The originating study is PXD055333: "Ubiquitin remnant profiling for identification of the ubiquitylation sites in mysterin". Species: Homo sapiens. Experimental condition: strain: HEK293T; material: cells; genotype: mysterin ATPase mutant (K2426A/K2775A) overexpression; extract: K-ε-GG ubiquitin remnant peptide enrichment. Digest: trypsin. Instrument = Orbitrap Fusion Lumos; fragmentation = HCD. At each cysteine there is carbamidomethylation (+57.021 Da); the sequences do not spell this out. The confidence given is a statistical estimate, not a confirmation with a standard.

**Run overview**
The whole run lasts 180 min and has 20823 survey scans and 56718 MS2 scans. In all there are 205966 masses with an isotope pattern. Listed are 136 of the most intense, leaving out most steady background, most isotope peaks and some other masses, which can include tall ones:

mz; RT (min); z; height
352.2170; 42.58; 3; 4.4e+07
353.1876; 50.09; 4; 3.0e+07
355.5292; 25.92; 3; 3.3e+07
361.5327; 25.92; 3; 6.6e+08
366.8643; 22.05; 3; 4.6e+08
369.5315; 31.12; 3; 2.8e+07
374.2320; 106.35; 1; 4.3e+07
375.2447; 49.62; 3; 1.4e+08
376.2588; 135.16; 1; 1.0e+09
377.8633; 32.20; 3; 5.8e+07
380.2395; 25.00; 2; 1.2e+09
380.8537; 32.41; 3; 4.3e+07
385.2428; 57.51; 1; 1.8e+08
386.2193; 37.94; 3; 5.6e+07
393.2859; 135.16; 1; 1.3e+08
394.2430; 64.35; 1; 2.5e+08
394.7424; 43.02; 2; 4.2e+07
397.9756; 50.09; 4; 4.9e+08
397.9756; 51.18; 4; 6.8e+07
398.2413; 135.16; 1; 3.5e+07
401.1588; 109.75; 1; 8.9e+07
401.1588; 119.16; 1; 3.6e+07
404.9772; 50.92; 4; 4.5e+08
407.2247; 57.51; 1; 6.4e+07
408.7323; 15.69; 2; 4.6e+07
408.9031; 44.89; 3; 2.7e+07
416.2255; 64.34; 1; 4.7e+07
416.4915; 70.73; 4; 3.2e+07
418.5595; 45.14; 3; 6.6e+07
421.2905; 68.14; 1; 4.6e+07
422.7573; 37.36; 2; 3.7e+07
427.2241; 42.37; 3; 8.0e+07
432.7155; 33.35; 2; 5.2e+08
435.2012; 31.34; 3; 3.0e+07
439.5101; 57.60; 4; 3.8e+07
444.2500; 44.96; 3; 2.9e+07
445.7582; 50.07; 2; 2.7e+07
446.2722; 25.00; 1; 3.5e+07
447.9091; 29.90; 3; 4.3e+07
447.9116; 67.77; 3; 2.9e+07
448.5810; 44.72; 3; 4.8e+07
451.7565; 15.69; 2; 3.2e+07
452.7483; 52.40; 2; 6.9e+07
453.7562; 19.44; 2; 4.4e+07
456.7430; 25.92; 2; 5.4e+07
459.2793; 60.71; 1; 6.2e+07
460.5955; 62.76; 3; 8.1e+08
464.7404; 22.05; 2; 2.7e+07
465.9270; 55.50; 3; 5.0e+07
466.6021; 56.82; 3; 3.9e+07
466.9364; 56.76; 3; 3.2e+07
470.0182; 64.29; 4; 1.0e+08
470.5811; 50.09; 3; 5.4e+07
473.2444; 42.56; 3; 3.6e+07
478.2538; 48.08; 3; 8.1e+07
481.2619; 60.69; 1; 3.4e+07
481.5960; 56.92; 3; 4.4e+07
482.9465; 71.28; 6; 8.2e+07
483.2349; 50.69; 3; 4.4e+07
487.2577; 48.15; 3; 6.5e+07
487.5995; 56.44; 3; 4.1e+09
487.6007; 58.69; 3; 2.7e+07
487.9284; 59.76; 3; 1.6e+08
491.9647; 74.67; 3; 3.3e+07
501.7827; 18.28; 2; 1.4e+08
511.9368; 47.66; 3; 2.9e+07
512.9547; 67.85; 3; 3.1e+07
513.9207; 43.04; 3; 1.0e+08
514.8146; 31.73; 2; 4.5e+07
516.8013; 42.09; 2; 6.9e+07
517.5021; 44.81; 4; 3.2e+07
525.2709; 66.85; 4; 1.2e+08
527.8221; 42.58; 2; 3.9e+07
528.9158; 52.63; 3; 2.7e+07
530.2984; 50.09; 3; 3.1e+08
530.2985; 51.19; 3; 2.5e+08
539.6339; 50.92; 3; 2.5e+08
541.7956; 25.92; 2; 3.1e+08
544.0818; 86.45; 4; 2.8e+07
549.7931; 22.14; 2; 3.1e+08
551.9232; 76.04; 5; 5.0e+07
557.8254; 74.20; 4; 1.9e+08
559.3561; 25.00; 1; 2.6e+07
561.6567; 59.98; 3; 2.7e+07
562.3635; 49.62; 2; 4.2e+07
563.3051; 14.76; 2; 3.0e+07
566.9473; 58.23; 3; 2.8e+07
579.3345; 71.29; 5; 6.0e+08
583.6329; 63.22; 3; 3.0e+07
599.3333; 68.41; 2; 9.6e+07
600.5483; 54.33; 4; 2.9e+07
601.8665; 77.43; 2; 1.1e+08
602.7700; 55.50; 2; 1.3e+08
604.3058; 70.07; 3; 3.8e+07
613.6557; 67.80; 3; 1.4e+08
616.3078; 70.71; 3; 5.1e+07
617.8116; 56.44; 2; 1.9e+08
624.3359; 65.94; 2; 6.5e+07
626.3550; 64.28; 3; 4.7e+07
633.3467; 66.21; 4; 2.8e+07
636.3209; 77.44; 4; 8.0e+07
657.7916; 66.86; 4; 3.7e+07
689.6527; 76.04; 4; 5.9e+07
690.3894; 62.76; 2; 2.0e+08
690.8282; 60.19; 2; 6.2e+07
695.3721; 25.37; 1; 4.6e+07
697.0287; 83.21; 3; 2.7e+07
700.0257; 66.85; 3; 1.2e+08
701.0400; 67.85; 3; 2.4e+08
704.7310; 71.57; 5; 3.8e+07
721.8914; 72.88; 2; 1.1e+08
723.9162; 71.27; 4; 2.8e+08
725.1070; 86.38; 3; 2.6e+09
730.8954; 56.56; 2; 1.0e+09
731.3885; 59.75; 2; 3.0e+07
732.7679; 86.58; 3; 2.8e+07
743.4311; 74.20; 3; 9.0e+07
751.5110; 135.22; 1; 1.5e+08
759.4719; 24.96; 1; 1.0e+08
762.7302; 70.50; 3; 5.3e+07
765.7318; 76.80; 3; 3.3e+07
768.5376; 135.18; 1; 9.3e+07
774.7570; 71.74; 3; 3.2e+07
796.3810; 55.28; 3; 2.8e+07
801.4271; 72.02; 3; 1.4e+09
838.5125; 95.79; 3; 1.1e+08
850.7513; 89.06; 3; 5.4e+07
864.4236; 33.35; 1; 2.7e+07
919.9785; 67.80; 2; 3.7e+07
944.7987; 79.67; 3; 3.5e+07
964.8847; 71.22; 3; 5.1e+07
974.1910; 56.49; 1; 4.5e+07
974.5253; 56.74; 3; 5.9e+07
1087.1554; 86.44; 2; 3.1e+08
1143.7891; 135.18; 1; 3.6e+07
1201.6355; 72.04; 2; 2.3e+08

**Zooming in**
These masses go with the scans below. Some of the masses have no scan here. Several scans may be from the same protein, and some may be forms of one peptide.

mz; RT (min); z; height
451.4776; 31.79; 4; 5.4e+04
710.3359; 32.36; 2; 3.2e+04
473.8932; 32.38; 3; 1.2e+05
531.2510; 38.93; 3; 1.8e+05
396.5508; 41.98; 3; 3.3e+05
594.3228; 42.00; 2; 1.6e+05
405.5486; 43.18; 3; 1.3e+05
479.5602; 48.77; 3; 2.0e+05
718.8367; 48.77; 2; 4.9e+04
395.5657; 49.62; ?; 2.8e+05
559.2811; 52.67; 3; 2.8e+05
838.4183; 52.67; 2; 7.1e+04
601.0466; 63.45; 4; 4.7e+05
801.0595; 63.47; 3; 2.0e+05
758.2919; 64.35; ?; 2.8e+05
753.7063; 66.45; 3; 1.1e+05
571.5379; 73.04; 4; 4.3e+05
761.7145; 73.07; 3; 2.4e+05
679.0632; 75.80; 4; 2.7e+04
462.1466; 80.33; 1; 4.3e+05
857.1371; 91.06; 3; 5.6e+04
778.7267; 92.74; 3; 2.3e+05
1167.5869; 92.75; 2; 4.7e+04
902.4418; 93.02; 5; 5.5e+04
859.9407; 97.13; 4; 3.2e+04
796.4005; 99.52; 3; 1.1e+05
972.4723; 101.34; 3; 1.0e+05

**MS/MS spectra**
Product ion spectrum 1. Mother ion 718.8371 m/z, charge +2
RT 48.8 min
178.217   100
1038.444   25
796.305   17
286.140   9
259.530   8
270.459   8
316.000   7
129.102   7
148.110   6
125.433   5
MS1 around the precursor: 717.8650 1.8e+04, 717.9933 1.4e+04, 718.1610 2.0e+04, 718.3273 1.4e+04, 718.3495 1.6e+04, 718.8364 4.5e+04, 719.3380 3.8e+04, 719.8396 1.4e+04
Fragment assignments:
796.305  y6
1038.444  y7
286.140  b3
129.102  a2
Top candidate: VGELK(gg)DDDFER
Chance of being right: 0.90

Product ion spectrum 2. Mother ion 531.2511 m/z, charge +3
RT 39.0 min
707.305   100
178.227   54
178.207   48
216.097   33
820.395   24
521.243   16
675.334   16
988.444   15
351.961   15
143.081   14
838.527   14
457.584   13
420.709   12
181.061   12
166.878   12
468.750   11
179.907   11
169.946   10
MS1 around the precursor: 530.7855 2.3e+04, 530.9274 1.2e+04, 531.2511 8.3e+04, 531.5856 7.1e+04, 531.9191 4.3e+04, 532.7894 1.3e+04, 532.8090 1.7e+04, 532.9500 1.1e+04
Fragment assignments:
521.243  y4
707.305  y6
820.395  y7
216.097  b2
988.444  y9-NH3
Top candidate: SQEK(gg)ANLGENMEK
Chance of being right: 0.90

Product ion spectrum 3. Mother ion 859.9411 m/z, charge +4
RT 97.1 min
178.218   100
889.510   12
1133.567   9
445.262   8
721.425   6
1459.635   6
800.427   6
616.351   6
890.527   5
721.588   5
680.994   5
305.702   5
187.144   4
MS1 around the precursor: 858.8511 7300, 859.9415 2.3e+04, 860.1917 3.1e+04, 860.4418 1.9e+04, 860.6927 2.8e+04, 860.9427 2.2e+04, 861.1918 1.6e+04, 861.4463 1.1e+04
Fragment assignments:
721.425  y6
889.510  y8
445.262  y8^2+
1133.567  y10
187.144  a2
Top candidate: TLLVNCQNK(gg)SLSQSFENLLDEPAYGLIQK
Chance of being right: 0.60

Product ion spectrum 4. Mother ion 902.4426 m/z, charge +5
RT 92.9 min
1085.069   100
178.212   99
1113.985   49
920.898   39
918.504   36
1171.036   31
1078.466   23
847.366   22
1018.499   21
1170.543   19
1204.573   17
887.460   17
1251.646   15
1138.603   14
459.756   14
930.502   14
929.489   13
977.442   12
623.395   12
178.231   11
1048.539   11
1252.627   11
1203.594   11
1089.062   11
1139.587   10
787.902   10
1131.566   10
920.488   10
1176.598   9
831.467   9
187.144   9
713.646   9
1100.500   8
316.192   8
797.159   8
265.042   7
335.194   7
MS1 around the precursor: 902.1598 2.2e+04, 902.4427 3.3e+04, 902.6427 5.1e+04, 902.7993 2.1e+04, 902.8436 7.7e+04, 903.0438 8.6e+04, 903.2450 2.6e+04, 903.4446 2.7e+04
Fragment assignments:
918.504  y8
459.756  y8^2+
1176.598  y10
1085.069  y18^2+
847.366  b16^2+
920.898  b17^2+
977.442  b18^2+
1078.466  b20^2+
1113.985  b21^2+
1170.543  b22^2+
1171.036  b22^2+ 13C
Top candidate: GSDPSTHQRPPSEMADFLSDAIPGLK(gg)INQQEEPGFEVITR
Chance of being right: 0.60

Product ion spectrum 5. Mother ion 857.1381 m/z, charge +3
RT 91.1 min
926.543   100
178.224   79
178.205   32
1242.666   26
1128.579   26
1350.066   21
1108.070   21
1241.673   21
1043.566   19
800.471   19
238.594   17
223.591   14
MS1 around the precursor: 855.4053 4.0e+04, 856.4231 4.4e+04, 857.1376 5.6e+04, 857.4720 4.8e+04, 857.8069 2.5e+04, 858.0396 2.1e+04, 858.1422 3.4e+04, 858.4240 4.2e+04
Fragment assignments:
926.543  y10
1128.579  y12
1241.673  y13
1043.566  y20^2+
1108.070  y21^2+
1242.666  y13 13C
Top candidate: LGLAEGTSPFIK(gg)LSDPGVGLGALSR
Chance of being right: 0.60

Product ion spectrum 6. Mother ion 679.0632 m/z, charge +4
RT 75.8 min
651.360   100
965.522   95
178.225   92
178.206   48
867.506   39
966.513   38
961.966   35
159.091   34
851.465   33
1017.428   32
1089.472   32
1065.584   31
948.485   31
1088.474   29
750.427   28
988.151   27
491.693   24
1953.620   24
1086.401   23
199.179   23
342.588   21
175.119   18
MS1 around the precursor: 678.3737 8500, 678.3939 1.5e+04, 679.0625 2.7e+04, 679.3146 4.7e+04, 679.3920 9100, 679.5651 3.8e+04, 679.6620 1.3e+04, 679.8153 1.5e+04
Fragment assignments:
175.119  y1
651.360  y4
750.427  y5
851.465  y6
965.522  y7
1017.428  b9
1088.474  b10
948.485  y7-NH3
159.091  immonium W
1089.472  b10 13C
Top candidate: GSEHLNSYEAEWDMVNTVSFK(gg)R
Chance of being right: 0.90

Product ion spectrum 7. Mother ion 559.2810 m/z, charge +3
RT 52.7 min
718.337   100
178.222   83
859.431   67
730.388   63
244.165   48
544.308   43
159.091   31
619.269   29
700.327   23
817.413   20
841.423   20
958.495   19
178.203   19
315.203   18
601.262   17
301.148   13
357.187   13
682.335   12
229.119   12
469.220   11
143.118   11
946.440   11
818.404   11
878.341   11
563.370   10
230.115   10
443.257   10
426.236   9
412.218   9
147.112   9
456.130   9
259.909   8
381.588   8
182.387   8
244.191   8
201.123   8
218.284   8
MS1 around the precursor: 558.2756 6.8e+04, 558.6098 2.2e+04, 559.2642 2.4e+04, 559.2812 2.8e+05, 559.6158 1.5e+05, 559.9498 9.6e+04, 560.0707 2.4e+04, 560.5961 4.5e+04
Fragment assignments:
147.112  y1
244.165  y2
315.203  y3
443.257  y4
544.308  y5
730.388  y6
859.431  y7
958.495  y8
619.269  b5
718.337  b6
817.413  b7
946.440  b8
426.236  y4-NH3
357.187  y6-NH3^2+
841.423  y7-H2O
601.262  b5-H2O
700.327  b6-H2O
201.123  internal VE-CO
229.119  internal VE
230.115  internal TQ
301.148  internal TQA
159.091  immonium W
Top candidate: K(gg)DSSSVVEWTQAPK
Chance of being right: 0.99

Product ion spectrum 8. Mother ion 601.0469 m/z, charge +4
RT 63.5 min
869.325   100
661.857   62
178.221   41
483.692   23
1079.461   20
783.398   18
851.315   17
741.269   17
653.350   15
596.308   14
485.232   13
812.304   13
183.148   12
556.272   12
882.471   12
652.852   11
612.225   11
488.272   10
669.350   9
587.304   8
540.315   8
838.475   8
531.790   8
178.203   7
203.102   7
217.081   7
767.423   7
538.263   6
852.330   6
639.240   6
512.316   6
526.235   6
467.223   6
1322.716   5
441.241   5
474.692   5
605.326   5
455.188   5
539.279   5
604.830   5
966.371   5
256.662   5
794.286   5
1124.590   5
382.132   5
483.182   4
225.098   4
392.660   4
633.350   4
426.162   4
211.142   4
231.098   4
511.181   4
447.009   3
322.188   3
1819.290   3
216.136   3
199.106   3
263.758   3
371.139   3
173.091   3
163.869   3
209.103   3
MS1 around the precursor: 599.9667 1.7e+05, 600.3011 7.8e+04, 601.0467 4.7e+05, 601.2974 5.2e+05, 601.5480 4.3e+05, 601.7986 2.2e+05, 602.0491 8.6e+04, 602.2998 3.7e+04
Fragment assignments:
485.232  y4
556.272  y5
669.350  y6
783.398  y7
882.471  y8
1124.590  y9
1322.716  y11
661.857  y11^2+
231.098  b2
483.182  b4
612.225  b5
741.269  b6
371.139  b6^2+
812.304  b7
869.325  b8
966.371  b9
483.692  b9^2+
1079.461  b10
467.223  y4-H2O
538.263  y5-H2O
652.852  y11-H2O^2+
653.350  y11-NH3^2+
794.286  b7-H2O
851.315  b8-H2O
426.162  b8-H2O^2+
474.692  b9-H2O^2+
203.102  a2
455.188  a4
183.148  internal PL-CO
199.106  internal PT
209.103  internal AH
211.142  internal PL
217.081  internal SE
225.098  internal HS
322.188  internal LAH
382.132  internal EDH
441.241  internal PTK(gg)
511.181  internal EDHE
540.315  internal PTK(gg)V
Top candidate: TEDHEEAGPLPTK(gg)VNLAHSEI
Chance of being right: 0.99

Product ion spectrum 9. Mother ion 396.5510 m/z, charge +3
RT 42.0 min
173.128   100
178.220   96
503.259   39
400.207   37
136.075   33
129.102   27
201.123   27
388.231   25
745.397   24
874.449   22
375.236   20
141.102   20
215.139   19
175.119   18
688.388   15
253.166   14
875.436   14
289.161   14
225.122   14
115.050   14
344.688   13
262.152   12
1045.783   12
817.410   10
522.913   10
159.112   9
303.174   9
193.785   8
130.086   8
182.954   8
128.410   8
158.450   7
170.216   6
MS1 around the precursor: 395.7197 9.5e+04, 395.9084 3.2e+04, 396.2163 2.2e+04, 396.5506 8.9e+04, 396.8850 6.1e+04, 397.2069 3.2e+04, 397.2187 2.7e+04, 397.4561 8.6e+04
Fragment assignments:
175.119  y1
289.161  y2
388.231  y3
503.259  y4
745.397  y5
874.449  y6
201.123  b2
173.128  a2
Top candidate: SLIEK(gg)DVNR
Chance of being right: 0.99

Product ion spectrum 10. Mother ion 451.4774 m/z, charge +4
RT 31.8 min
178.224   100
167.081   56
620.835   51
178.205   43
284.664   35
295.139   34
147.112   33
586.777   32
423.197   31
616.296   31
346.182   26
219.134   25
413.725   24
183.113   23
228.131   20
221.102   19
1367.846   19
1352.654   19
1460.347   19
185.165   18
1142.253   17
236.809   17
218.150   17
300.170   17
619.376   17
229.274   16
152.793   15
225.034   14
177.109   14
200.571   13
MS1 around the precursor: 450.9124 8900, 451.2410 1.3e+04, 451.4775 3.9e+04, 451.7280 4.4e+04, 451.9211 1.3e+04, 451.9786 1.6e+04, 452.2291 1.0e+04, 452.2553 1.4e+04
Fragment assignments: nothing assigned
Top candidate: no peptide assigned

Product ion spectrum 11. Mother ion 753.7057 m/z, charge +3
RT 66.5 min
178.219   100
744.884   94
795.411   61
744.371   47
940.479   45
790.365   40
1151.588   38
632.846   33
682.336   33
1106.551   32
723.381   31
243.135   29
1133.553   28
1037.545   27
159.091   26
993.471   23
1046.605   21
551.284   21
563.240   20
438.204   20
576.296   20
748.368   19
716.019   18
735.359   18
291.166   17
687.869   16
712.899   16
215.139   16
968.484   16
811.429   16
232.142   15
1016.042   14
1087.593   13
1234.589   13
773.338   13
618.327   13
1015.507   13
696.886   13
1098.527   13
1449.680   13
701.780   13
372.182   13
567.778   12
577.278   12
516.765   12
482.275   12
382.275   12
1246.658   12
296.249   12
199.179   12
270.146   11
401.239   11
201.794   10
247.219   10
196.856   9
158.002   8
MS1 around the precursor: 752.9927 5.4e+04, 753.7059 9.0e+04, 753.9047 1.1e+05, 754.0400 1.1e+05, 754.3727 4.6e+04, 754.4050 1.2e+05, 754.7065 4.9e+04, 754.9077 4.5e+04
Fragment assignments:
232.142  y2
563.240  y5
790.365  y7
516.765  y8^2+
1133.553  y9
482.275  b4
811.429  b7
940.479  b8
735.359  b11^2+
773.338  y7-NH3
551.284  b5-H2O
159.091  immonium W
Top candidate: REPVSLEEWTK(gg)NIDSEGR
Chance of being right: 0.90

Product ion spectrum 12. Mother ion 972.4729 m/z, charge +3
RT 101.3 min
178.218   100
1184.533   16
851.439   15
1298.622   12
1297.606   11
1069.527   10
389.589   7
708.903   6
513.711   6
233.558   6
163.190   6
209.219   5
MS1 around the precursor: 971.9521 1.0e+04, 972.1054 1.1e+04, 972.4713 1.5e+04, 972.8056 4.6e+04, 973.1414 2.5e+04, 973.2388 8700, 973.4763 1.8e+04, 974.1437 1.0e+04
Fragment assignments:
851.439  y8
1069.527  y10
1184.533  y11
1297.606  y12
Top candidate: GEIK(gg)LCDFGVSGQLIDSMANSFVGTR
Chance of being right: 0.60

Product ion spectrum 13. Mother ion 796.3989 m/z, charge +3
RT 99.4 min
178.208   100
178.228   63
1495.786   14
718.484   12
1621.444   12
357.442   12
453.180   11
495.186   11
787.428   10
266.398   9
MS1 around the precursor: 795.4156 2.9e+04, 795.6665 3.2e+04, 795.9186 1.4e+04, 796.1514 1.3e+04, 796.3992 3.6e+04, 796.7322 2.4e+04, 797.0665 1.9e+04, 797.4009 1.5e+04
Fragment assignments:
787.428  y12^2+
453.180  b4
Top candidate: M(ox)SFAM(ox)TLKK(gg)KLEEEEAEVK
Chance of being right: 0.25
Not ruled out: M(ox)SFAM(ox)TLK(gg)KKLEEEEAEVK, probability 0.20; M(ox)SFAM(ox)TLKKK(gg)LEEEEAEVK, probability 0.15
The fragments leave the site open.

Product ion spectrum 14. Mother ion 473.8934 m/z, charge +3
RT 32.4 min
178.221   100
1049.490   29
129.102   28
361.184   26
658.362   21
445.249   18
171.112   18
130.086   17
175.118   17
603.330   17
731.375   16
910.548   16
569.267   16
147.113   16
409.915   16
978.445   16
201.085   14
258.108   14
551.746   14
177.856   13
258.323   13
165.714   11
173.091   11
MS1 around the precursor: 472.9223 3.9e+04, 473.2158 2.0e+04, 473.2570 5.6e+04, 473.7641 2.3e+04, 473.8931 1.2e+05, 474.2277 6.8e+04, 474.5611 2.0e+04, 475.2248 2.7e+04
Fragment assignments:
175.118  y1
361.184  y3
603.330  y4
731.375  y5
978.445  y7
1049.490  y8
171.112  b2
258.108  internal GAE
Top candidate: LGAEASCQK(gg)GER
Chance of being right: 0.99

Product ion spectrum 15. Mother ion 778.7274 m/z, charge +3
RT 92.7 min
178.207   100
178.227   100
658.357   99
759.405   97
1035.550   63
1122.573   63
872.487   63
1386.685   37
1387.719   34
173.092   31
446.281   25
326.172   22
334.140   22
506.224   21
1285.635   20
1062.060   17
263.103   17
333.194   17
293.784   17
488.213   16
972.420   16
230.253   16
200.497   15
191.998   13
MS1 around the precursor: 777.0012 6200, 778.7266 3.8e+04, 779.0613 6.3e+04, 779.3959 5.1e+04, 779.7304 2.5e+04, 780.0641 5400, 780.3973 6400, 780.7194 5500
Fragment assignments:
333.194  y2
446.281  y3
658.357  y5
759.405  y6
872.487  y7
1035.550  y8
1122.573  y9
1285.635  y10
1386.685  y11
173.092  b2
506.224  b5
488.213  b5-H2O
263.103  internal FD
326.172  internal PDL
334.140  internal FDA
Top candidate: ATFDAISK(gg)TYSYLTPDLWK
Chance of being right: 0.99

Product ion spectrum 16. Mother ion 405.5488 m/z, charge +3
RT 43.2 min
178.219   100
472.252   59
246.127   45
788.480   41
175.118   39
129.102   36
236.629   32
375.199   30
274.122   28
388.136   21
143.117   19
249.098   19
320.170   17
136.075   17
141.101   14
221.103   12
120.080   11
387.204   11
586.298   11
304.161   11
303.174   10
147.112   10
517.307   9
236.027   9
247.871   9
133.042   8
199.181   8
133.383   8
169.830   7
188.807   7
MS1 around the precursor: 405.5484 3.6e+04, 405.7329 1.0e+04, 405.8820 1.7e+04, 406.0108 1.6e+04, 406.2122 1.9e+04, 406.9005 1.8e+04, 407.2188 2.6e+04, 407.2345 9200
Fragment assignments:
175.118  y1
304.161  y2
375.199  y3
472.252  y4
236.629  y4^2+
586.298  y5
274.122  b2
387.204  b3
133.042  a1
246.127  a2
Top candidate: CLIK(gg)NPAER
Chance of being right: 0.99

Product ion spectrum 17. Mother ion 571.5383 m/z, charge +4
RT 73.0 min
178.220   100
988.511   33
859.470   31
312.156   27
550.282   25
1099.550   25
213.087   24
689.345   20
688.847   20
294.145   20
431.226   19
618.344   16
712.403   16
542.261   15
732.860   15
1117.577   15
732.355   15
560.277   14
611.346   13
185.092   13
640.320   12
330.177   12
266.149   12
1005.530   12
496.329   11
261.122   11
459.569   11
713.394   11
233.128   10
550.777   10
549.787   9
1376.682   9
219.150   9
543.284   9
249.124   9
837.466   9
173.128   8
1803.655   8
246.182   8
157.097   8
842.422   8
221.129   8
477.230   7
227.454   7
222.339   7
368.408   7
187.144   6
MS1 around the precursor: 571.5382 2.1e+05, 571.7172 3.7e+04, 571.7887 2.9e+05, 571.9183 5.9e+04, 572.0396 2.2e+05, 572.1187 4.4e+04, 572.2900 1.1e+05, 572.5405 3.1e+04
Fragment assignments:
246.182  y2
496.329  y4
611.346  y5
712.403  y6
859.470  y7
988.511  y8
330.177  y8^3+
640.320  y10^2+
1376.682  y11
688.847  y11^2+
459.569  y11^3+
732.355  y12^2+
477.230  b4
1099.550  y9-NH3
549.787  y9-H2O^2+
550.282  y9-NH3^2+
213.087  b2-H2O
312.156  b3-H2O
560.277  b5-H2O
157.097  internal SP-CO
185.092  internal SP
221.129  internal FT-CO
233.128  internal PY-CO
249.124  internal FT
261.122  internal PY
431.226  internal TK(gg)S
689.345  y11^2+ 13C
732.860  y12^2+ 13C
Top candidate: ETVFTK(gg)SPYQEFTDHLVK
Chance of being right: 0.99

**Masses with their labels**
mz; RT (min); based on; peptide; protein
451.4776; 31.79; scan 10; unassigned; -
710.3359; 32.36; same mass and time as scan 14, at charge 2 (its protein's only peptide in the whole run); LGAEASCQK(gg)GER; TAF1C (rests on one peptide)
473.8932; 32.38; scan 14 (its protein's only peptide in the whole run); LGAEASCQK(gg)GER; TAF1C (rests on one peptide)
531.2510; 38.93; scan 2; SQEK(gg)ANLGENMEK; CKAP2
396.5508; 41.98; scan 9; SLIEK(gg)DVNR; TBC1D15
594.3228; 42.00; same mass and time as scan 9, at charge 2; SLIEK(gg)DVNR; TBC1D15
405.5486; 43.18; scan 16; CLIK(gg)NPAER; MAP2K2 (or a close relative)
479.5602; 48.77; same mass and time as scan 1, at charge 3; VGELK(gg)DDDFER; MAP2K2
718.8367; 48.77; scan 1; VGELK(gg)DDDFER; MAP2K2
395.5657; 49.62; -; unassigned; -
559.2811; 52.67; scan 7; K(gg)DSSSVVEWTQAPK; TBC1D15
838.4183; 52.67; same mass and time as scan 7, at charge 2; K(gg)DSSSVVEWTQAPK; TBC1D15
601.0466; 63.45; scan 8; TEDHEEAGPLPTK(gg)VNLAHSEI; TMEM59
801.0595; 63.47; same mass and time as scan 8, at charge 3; TEDHEEAGPLPTK(gg)VNLAHSEI; TMEM59
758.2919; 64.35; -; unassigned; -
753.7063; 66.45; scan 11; REPVSLEEWTK(gg)NIDSEGR; TBC1D15
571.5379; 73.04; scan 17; ETVFTK(gg)SPYQEFTDHLVK; RPS2
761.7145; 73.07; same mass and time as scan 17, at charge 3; ETVFTK(gg)SPYQEFTDHLVK; RPS2
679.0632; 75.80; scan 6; GSEHLNSYEAEWDMVNTVSFK(gg)R; TBC1D15
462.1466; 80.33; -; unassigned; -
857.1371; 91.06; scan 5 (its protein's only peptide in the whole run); LGLAEGTSPFIK(gg)LSDPGVGLGALSR (uncertain); TYK2, if the peptide is right (rests on one peptide)
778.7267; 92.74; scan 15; ATFDAISK(gg)TYSYLTPDLWK; RPS2
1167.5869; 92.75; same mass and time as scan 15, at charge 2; ATFDAISK(gg)TYSYLTPDLWK; RPS2
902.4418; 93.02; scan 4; GSDPSTHQRPPSEMADFLSDAIPGLK(gg)INQQEEPGFEVITR (uncertain); TBC1D15, if the peptide is right
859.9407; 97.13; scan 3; TLLVNCQNK(gg)SLSQSFENLLDEPAYGLIQK (uncertain); a variant or close relative of TBC1D15, if the peptide is right
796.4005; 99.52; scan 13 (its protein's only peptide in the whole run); M(ox)SFAM(ox)TLKK(gg)KLEEEEAEVK (only a guess); BRD8, if the peptide is right (rests on one peptide)
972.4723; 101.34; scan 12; GEIK(gg)LCDFGVSGQLIDSMANSFVGTR (uncertain); MAP2K2 (or a close relative), if the peptide is right

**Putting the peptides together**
- Scans 1 and 16: 2 peptides of Dual specificity mitogen-activated protein kinase kinase 2 (MAP2K2, P36507). These scans cover residues 64-74 and 349-357 of its 400 residues. 1 of the peptides could also come from a close relative. Scan 12 may belong here too.
- Scans 6, 7, 9 and 11: 4 peptides of TBC1 domain family member 15 (TBC1D15, Q8TC07). These scans cover residues 68-81, 87-108, 314-331 and 409-417 of its 691 residues. Scans 3 and 4 may belong here too.
- Scans 15 and 17: 2 peptides of Small ribosomal subunit protein uS5 (RPS2, P15880). These scans cover residues 239-275 of its 293 residues.